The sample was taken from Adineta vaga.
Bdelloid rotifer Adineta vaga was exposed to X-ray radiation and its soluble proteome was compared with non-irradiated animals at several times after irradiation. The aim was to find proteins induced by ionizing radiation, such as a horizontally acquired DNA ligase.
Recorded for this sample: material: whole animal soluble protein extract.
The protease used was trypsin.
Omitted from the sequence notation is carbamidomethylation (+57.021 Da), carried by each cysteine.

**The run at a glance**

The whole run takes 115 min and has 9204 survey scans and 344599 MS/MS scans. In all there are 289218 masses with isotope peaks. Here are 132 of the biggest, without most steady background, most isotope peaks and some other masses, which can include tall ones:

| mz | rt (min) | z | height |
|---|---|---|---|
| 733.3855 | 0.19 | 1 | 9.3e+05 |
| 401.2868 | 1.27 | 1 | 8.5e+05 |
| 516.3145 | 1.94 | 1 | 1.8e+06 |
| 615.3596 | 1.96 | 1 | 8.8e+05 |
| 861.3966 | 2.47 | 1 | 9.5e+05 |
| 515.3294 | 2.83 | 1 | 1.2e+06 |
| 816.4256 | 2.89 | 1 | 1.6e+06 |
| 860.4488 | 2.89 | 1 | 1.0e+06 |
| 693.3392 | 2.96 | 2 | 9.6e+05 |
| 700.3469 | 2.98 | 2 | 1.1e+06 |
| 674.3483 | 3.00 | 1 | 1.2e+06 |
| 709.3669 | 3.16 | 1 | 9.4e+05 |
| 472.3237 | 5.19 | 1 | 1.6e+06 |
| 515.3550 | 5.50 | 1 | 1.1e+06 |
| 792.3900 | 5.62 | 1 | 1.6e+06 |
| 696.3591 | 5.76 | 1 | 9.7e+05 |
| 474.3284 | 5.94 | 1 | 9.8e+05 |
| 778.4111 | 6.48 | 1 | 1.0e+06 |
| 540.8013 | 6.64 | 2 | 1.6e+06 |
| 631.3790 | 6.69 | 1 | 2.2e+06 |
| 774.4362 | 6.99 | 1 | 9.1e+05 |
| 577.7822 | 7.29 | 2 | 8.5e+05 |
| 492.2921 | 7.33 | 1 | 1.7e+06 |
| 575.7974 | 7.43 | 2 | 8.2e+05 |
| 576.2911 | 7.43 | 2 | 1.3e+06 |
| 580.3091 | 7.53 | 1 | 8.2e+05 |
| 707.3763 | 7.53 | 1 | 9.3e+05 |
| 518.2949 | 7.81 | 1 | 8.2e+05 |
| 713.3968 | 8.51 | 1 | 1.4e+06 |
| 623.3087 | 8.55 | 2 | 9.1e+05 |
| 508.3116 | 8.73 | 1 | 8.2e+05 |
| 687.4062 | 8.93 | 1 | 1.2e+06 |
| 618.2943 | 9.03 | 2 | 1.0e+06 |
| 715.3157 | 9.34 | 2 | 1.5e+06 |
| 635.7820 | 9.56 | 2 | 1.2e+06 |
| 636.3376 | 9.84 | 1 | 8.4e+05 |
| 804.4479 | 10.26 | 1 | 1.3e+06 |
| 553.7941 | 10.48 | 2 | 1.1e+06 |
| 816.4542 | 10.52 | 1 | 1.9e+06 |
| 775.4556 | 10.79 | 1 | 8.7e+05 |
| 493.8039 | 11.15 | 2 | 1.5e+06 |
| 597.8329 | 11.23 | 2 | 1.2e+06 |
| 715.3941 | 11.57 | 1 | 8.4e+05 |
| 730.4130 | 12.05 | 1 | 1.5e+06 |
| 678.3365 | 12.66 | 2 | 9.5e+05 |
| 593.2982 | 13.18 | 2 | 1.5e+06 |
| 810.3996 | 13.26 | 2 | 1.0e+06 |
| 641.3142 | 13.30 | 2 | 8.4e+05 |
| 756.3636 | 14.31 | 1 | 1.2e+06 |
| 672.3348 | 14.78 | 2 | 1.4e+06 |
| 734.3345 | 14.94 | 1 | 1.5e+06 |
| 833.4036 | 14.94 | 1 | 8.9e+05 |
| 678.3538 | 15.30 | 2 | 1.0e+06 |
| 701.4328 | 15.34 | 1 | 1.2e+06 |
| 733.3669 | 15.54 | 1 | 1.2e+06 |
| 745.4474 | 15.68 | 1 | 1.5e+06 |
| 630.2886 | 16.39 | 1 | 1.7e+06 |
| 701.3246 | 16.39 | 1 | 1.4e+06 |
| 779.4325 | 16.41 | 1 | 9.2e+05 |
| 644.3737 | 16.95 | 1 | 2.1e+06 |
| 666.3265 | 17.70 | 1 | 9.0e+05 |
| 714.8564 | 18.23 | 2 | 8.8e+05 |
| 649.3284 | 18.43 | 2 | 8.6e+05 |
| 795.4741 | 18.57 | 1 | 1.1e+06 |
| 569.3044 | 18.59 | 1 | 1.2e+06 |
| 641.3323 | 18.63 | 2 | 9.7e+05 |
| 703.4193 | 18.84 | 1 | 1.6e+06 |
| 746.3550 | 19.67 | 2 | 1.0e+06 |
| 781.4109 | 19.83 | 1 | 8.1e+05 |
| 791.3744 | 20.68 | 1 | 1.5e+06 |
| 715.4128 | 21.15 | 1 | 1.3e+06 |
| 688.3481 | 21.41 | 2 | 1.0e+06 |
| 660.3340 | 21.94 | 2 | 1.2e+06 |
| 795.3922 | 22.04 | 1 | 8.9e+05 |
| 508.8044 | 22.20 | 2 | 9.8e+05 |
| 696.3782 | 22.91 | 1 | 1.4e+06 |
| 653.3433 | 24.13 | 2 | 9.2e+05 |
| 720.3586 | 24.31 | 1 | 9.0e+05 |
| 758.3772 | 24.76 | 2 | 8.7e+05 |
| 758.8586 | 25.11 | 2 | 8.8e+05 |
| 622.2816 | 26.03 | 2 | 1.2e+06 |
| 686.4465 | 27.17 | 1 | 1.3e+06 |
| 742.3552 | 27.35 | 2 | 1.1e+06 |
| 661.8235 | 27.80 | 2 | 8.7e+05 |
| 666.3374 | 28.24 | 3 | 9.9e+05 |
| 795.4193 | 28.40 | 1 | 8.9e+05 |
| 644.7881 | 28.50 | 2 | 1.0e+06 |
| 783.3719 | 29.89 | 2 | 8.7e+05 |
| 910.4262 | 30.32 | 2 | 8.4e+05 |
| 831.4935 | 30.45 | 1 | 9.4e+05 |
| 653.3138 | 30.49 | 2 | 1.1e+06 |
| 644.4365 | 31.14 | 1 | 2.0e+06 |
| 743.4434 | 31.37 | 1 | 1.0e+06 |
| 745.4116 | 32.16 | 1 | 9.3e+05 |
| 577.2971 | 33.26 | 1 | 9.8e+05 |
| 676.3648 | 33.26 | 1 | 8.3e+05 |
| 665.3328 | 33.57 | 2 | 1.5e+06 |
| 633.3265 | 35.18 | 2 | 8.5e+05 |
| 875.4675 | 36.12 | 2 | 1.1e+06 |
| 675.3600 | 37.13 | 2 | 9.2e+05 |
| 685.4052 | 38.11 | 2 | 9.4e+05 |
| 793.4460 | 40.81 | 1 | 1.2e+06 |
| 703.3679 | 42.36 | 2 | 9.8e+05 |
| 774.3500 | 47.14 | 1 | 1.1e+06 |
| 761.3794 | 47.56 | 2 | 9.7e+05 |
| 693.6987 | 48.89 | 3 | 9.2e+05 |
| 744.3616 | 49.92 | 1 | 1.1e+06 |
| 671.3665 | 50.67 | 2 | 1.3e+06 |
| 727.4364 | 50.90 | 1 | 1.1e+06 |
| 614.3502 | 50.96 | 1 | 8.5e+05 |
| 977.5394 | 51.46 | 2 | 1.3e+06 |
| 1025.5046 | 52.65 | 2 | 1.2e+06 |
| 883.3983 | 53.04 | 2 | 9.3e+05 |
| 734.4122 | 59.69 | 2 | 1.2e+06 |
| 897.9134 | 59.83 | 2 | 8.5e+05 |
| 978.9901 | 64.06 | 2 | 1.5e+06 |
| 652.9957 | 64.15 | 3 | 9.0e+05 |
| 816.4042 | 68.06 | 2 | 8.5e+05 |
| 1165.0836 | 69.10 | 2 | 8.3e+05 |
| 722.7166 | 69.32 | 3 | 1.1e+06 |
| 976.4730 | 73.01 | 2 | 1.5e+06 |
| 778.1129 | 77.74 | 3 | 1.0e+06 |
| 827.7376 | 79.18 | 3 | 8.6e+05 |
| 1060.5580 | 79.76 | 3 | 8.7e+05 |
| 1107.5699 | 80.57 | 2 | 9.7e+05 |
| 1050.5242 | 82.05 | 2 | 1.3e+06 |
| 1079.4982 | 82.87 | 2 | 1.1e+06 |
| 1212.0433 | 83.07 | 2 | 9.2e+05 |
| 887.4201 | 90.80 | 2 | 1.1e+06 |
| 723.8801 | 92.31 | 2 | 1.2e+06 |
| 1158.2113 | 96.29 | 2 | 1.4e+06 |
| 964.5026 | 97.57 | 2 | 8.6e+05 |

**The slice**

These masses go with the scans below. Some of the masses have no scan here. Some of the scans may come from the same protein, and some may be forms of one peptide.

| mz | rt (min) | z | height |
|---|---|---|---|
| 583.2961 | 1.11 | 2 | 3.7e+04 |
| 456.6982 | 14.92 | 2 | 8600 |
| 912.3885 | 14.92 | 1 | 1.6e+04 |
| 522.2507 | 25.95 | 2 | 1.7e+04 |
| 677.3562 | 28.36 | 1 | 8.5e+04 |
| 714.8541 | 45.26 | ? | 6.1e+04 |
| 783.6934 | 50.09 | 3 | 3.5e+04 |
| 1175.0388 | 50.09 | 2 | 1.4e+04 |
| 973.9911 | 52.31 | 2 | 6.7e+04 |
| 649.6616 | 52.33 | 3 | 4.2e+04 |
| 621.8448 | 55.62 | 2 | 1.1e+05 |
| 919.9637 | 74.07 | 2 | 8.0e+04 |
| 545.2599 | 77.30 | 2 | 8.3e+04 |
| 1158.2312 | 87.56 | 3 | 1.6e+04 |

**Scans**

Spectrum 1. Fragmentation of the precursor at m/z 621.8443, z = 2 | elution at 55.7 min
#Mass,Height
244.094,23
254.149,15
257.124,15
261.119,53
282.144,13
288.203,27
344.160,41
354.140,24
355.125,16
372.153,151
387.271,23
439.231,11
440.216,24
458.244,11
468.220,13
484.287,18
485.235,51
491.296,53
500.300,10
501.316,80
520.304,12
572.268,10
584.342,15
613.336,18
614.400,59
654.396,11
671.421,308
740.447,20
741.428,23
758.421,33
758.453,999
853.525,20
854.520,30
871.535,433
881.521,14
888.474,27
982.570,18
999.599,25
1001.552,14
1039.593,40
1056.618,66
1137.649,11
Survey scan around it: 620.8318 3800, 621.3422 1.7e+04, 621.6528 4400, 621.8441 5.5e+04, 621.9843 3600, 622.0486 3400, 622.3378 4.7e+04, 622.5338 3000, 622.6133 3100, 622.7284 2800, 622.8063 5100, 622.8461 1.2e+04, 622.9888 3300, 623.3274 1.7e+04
Peptide candidates:
- QENLSGITPKR 95%
From: Uncharacterized protein (JYZ213_LOCUS43619, A0A815TKZ0, Adineta steineri)
Peak annotations: 244.094 [EN internal] | 344.160 [a3] | 354.140 [b3-H2O] | 355.125 [b3-NH3] | 372.153 [b3] | 484.287 [y4-NH3] | 485.235 [b4] | 501.316 [y4] | 572.268 [b5] | 613.336 [parent-NH3++] | 614.400 [y5] | 654.396 [y6-NH3] | 671.421 [y6] | 740.447 [y7-H2O] | 741.428 [y7-NH3] | 758.453 [y7] | 853.525 [y8-H2O] | 871.535 [y8]

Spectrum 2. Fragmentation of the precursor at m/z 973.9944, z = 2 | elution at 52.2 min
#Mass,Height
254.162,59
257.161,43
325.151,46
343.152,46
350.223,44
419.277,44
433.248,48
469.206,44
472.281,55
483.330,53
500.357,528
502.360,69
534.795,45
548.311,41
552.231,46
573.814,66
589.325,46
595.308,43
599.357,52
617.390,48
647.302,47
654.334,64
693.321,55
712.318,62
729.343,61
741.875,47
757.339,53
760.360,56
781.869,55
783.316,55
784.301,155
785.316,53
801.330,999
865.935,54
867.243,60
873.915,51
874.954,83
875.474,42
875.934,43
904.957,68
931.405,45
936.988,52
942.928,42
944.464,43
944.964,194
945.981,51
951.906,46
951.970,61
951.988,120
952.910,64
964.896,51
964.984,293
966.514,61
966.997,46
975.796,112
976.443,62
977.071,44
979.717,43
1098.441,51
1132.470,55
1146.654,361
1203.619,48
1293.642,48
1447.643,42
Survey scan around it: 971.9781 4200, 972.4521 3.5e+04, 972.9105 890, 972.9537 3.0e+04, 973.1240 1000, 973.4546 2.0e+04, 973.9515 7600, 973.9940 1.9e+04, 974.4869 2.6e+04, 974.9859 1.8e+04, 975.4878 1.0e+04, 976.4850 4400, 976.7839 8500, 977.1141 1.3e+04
Peptide candidates:
- RPASNCDPYAVTDIIVR 90%
From: Glutamine synthetase (EDS130_LOCUS7367, A0A813W409, Adineta ricciae)
Peak annotations: 254.162 [b2] | 257.161 [y2-NH3] | 483.330 [y4-NH3] | 500.357 [y4] | 647.302 [PYAVTD internal] | 783.316 [b7-H2O] | 784.301 [b7-NH3] | 801.330 [b7] | 964.984 [parent-H2O++] | 1146.654 [y10] | 1447.643 [b13]

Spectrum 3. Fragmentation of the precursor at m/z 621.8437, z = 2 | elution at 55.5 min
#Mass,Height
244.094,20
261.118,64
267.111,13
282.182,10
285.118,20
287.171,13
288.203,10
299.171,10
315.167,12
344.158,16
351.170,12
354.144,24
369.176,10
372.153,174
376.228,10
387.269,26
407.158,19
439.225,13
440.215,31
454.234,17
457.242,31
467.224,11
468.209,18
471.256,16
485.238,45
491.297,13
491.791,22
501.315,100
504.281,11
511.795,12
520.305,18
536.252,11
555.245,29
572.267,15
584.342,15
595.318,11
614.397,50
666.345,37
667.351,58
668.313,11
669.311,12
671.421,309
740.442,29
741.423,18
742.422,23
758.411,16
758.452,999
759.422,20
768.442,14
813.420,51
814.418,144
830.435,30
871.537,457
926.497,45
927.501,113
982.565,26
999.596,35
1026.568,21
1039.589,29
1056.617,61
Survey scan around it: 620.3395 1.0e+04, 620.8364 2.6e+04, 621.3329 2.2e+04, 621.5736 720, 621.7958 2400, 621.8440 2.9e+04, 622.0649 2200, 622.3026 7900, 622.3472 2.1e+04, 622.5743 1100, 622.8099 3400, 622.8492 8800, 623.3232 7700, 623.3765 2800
The same precursor as scan 1 and at about the same time. Shared peaks include that scan's b3, b4, b5, y4, y5, y6, y7 and y8.
Peptide candidates:
- QENLSGITPKR 99%
From: Uncharacterized protein (JYZ213_LOCUS43619, A0A815TKZ0, Adineta steineri)
Peak annotations: 244.094 [EN internal] | 344.158 [a3] | 354.144 [b3-H2O] | 372.153 [b3] | 457.242 [a4] | 467.224 [b4-H2O] | 468.209 [b4-NH3] | 485.238 [b4] | 501.315 [y4] | 555.245 [b5-NH3] | 572.267 [b5] | 614.397 [y5] | 671.421 [y6] | 740.442 [y7-H2O] | 741.423 [y7-NH3] | 758.452 [y7] | 871.537 [y8]
Probably co-isolated: GSAVLFYQDLK (2+), giving 315.167 [b4] | 666.345 [y5] | 813.420 [y6] | 926.497 [y7]

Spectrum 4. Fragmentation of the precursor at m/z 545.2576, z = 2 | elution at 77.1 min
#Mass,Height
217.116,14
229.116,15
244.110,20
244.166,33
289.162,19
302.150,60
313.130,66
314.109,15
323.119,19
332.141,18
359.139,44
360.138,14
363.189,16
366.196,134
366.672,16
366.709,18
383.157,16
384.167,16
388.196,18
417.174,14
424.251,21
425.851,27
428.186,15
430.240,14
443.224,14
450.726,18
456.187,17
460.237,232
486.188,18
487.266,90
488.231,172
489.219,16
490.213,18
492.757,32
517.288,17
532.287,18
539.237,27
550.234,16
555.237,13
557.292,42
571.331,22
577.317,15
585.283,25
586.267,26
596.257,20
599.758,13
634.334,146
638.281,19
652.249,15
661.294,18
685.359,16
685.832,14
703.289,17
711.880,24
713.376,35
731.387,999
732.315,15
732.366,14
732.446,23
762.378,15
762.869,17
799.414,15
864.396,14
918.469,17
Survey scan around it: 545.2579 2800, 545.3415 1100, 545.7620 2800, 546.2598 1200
Peptide candidates:
- DGWPFGWPK 90%
From: Glutamine synthetase (EDS130_LOCUS7367, A0A813W409, Adineta ricciae)
Peak annotations: 244.110 [GW internal] | 244.166 [y2] | 302.150 [PFG internal] | 366.196 [y6++] | 430.240 [y3] | 450.726 [y7-NH3++] | 456.187 [b4] | 487.266 [y4] | 488.231 [GWPF internal] | 585.283 [PFGWP internal] | 634.334 [y5] | 731.387 [y6]

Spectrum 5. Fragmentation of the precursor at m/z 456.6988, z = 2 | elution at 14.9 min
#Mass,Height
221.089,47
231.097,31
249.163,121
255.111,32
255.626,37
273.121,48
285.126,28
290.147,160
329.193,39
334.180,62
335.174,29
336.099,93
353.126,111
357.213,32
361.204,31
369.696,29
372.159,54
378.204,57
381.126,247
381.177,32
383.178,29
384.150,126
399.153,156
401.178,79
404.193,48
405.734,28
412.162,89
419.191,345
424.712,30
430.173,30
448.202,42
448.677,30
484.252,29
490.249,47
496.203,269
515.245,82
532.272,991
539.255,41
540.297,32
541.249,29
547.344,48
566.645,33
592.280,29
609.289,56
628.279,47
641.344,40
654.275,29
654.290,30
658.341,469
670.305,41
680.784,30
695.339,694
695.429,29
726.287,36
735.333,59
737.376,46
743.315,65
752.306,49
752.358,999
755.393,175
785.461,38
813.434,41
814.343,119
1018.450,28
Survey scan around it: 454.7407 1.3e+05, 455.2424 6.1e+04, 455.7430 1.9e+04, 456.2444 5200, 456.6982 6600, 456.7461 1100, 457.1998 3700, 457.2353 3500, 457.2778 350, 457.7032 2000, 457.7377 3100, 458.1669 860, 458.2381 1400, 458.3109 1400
Peptide candidates:
- CGYLEDR 99%
From: Glutamine synthetase (EDS130_LOCUS7367, A0A813W409, Adineta ricciae)
Peak annotations: 273.121 [y2-NH3] | 290.147 [y2] | 334.180 [GYL internal] | 353.126 [a3] | 381.126 [b3] | 401.178 [y3-H2O] | 419.191 [y3] | 515.245 [y4-NH3] | 532.272 [y4] | 695.339 [y5] | 735.333 [y6-NH3] | 752.358 [y6]

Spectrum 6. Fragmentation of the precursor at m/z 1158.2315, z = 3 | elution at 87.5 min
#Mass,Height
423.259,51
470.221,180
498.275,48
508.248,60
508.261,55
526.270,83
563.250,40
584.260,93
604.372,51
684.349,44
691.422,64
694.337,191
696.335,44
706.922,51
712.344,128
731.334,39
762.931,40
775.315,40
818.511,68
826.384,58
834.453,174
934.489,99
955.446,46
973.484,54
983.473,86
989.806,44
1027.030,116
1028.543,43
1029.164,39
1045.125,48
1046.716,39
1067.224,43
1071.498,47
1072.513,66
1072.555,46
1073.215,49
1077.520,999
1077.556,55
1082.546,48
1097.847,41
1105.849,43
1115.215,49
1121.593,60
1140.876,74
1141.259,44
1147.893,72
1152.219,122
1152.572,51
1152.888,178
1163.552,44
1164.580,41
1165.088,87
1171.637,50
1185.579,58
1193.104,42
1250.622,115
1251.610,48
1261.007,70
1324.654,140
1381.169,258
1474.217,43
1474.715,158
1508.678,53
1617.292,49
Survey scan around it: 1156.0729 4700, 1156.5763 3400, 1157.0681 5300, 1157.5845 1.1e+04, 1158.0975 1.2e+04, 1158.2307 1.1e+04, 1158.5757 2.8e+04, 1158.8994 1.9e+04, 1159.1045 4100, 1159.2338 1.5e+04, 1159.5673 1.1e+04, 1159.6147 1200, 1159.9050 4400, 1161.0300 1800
Peptide candidates:
- ELPWWNFDGSSTGQAEGSNSDIYLKPVAIYK 90%
From: Glutamine synthetase (EDS130_LOCUS7367, A0A813W409, Adineta ricciae)
Peak annotations: 423.259 [y3] | 470.221 [PWW internal] | 508.261 [b4-H2O] | 526.270 [b4] | 584.260 [PWWN internal] | 604.372 [y10++] | 684.349 [a5] | 694.337 [b5-H2O] | 712.344 [b5] | 818.511 [y7] | 826.384 [b6] | 834.453 [y15++] | 934.489 [y17++] | 955.446 [b7-H2O] | 1027.030 [y19++] | 1077.520 [y29+++] | 1077.556 [y20++] | 1115.215 [y30+++] | 1152.219 [parent-H2O+++] | 1164.580 [y22++] | 1165.088 [y22++ isotope] | 1193.104 [y23++] | 1250.622 [y24++] | 1381.169 [y26++] | 1474.217 [y27++]

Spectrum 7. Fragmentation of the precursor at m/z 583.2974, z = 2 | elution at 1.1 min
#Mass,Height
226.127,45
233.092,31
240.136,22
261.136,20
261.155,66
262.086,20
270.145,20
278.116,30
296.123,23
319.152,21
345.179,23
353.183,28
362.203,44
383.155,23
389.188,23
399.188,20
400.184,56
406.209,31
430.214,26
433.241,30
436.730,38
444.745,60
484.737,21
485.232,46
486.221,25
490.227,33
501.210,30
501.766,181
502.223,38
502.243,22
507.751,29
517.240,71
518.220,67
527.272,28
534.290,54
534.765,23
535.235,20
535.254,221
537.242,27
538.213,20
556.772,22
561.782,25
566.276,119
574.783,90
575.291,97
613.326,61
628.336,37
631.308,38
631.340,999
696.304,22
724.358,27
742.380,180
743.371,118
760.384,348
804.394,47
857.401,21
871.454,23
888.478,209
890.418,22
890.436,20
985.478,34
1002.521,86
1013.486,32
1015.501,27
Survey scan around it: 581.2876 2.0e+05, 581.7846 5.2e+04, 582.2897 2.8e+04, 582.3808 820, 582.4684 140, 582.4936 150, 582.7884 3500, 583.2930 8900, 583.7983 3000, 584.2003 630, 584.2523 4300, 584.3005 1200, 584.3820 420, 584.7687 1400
Peptide candidates:
- YNKEPTATNK 99%
From: Glutamine synthetase (EDS130_LOCUS7367, A0A813W409, Adineta ricciae)
Peak annotations: 261.155 [y2] | 270.145 [PTA internal] | 278.116 [b2] | 345.179 [y3-NH3] | 362.203 [y3] | 389.188 [b3-NH3] | 399.188 [EPTA internal] | 406.209 [b3] | 433.241 [y4] | 444.745 [y8++] | 501.766 [y9++] | 517.240 [b4-H2O] | 518.220 [b4-NH3] | 534.290 [y5] | 535.254 [b4] | 574.783 [parent-NH3++] | 613.326 [y6-H2O] | 631.340 [y6] | 742.380 [y7-H2O] | 760.384 [y7] | 804.394 [b7] | 871.454 [y8-NH3] | 888.478 [y8] | 1002.521 [y9]

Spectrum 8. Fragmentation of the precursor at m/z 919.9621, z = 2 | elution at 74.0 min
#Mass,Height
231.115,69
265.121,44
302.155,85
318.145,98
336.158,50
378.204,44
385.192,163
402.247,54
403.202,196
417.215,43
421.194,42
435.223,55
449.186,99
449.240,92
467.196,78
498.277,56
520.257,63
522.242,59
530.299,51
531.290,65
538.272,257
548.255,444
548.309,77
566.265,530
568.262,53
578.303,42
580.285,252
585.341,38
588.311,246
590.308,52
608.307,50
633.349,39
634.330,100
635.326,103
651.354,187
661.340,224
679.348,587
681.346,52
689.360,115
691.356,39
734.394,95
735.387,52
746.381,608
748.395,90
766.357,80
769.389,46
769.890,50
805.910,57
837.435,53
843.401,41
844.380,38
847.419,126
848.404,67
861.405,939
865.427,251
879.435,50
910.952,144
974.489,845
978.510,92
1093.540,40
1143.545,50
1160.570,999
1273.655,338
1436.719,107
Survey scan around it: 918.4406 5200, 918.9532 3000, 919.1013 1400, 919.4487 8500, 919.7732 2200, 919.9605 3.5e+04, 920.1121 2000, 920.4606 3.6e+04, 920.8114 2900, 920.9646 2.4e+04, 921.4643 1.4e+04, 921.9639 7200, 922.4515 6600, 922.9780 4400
Peptide candidates:
- VMATYIWIDGTGENLR 99%
From: Glutamine synthetase (EDS130_LOCUS7367, A0A813W409, Adineta ricciae)
Peak annotations: 231.115 [b2] | 302.155 [b3] | 318.145 [ATY-H2O internal] | 336.158 [ATY internal] | 378.204 [TYI internal] | 385.192 [b4-H2O] | 402.247 [y3] | 403.202 [b4] | 449.240 [ATYI internal] | 467.196 [MATY internal] | 531.290 [y4] | 538.272 [a5] | 548.255 [b5-H2O] | 566.265 [b5] | 588.311 [y5] | 651.354 [a6] | 661.340 [b6-H2O] | 679.348 [b6] | 689.360 [y6] | 746.381 [y7] | 769.389 [y13++] | 769.890 [y13++ isotope] | 837.435 [a7] | 843.401 [y8-H2O] | 844.380 [y8-NH3] | 847.419 [b7-H2O] | 861.405 [y8] | 865.427 [b7] | 910.952 [parent-H2O++] | 974.489 [y9] | 978.510 [b8] | 1093.540 [b9] | 1143.545 [y10-NH3] | 1160.570 [y10] | 1273.655 [y11] | 1436.719 [y12]

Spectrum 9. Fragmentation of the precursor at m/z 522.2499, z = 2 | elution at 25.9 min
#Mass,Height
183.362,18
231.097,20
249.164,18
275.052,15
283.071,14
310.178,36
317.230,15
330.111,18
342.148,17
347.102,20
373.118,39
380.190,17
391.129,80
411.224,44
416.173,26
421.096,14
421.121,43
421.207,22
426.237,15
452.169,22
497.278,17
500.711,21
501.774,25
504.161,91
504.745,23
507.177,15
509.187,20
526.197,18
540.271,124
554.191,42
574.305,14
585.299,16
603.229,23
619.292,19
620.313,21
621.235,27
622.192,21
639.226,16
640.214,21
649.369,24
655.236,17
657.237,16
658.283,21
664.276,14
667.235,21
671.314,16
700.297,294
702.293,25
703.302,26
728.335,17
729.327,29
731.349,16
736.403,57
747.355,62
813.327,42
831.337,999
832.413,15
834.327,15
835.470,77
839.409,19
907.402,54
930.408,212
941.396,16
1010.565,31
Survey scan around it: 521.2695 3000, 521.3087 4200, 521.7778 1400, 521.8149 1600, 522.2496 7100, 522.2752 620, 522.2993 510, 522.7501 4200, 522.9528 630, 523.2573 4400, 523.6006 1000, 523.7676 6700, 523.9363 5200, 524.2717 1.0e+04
Peptide candidates:
- LVMCETYK 65%
- IVMCETYK 35%
From: Glutamine synthetase (EDS130_LOCUS7367, A0A813W409, Adineta ricciae)
Peak annotations (best match): 231.097 [ET internal] | 310.178 [y2] | 373.118 [CET-H2O internal] | 391.129 [CET internal] | 411.224 [y3] | 416.173 [y6++] | 421.121 [MCE internal] | 540.271 [y4] | 554.191 [CETY internal] | 700.297 [y5] | 813.327 [y6-H2O] | 831.337 [y6] | 930.408 [y7]

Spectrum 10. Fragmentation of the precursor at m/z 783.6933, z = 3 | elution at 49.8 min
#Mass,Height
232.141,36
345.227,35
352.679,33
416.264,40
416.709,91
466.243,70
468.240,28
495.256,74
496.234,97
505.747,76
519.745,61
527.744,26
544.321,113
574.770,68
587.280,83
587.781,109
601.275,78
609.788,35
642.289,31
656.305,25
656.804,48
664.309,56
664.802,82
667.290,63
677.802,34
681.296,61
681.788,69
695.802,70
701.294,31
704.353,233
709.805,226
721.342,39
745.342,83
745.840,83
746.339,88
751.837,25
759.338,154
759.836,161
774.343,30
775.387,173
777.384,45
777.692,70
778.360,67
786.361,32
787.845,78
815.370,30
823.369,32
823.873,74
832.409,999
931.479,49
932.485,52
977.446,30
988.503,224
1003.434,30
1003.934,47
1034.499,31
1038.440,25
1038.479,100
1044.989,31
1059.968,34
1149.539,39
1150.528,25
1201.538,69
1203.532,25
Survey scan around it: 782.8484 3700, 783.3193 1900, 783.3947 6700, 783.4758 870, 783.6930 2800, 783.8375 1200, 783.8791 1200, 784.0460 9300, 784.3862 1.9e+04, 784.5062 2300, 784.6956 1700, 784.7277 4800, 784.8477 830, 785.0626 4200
Peptide candidates:
- GGFPHPQGPYYCGVGACQALGR 99%
From: Glutamine synthetase (EDS130_LOCUS7367, A0A813W409, Adineta ricciae)
Peak annotations: 232.141 [y2] | 345.227 [y3] | 352.679 [y6++] | 416.264 [y4] | 416.709 [y8++] | 466.243 [y9++] | 468.240 [a5] | 496.234 [b5] | 519.745 [b10++] | 544.321 [y5] | 574.770 [y11++] | 601.275 [b11++] | 656.305 [y12++] | 681.296 [b12++] | 701.294 [b13-NH3++] | 704.353 [y6] | 709.805 [b13++] | 721.342 [b7] | 759.338 [b14++] | 759.836 [b14++ isotope] | 775.387 [y7] | 777.692 [parent-H2O+++] | 778.360 [b8] | 786.361 [y14++] | 787.845 [b15++] | 823.369 [b16++] | 832.409 [y8] | 931.479 [y9] | 932.485 [y9 isotope] | 988.503 [y10] | 1038.479 [b10] | 1201.538 [b11]

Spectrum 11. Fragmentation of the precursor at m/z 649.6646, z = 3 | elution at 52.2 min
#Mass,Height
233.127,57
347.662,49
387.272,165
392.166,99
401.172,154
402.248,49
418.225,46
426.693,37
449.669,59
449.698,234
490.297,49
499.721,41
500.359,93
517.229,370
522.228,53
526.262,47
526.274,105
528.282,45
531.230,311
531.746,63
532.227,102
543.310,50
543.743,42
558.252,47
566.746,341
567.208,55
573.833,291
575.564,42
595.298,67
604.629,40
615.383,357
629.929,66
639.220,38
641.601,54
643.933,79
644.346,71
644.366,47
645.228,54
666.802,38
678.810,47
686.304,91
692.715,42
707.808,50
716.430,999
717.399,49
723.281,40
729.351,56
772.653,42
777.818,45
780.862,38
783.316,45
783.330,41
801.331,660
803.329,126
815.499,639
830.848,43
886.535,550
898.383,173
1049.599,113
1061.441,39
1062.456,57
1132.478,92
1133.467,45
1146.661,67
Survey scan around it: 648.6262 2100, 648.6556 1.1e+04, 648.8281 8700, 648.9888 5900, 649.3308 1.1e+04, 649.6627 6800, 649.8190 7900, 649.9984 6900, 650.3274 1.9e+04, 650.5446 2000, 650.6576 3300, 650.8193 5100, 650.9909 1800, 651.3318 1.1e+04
Same neutral mass as scan 2, in a different charge state and at about the same time. Recurring here: that scan's b7, y4 and y10.
Peptide candidates:
- RPASNCDPYAVTDIIVR 99%
From: Glutamine synthetase (EDS130_LOCUS7367, A0A813W409, Adineta ricciae)
Peak annotations: 387.272 [y3] | 392.166 [b7-H2O++] | 401.172 [b7++] | 449.698 [b8++] | 500.359 [y4] | 522.228 [b9-H2O++] | 526.274 [b5] | 531.230 [b9++] | 566.746 [b10++] | 573.833 [y10++] | 615.383 [y5] | 645.228 [PASNCD internal] | 666.802 [b12++] | 686.304 [b6] | 716.430 [y6] | 780.862 [b14++] | 783.316 [b7-H2O] | 801.331 [b7] | 815.499 [y7] | 886.535 [y8] | 898.383 [b8] | 1049.599 [y9] | 1061.441 [b9] | 1132.478 [b10] | 1146.661 [y10]

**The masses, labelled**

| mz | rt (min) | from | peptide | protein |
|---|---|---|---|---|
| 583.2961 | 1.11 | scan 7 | YNKEPTATNK | Glutamine synthetase (A0A813W409) |
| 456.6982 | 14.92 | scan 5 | CGYLEDR | Glutamine synthetase (A0A813W409) |
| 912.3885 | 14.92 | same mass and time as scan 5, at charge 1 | CGYLEDR | Glutamine synthetase (A0A813W409) |
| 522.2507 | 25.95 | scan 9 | LVMCETYK (I or L uncertain) | Glutamine synthetase (A0A813W409) |
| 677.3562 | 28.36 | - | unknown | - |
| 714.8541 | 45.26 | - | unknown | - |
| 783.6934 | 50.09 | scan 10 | GGFPHPQGPYYCGVGACQALGR | Glutamine synthetase (A0A813W409) |
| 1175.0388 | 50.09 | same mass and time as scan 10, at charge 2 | GGFPHPQGPYYCGVGACQALGR | Glutamine synthetase (A0A813W409) |
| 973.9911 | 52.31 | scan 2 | RPASNCDPYAVTDIIVR | Glutamine synthetase (A0A813W409) |
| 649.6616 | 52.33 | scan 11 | RPASNCDPYAVTDIIVR | Glutamine synthetase (A0A813W409) |
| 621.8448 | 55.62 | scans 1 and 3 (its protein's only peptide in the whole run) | QENLSGITPKR | Uncharacterized protein (A0A815TKZ0) (rests on one peptide) |
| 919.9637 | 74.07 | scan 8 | VMATYIWIDGTGENLR | Glutamine synthetase (A0A813W409) |
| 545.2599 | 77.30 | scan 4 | DGWPFGWPK | Glutamine synthetase (A0A813W409) |
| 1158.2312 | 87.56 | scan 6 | ELPWWNFDGSSTGQAEGSNSDIYLKPVAIYK | Glutamine synthetase (A0A813W409) |

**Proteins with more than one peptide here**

- Scans 2, 4, 5, 6, 7, 8, 9, 10 and 11: 8 peptides of Glutamine synthetase (EDS130_LOCUS7367, A0A813W409, Adineta ricciae). These scans cover residues 29-44, 59-89, 99-116, 146-176 and 333-356 of its 371 residues.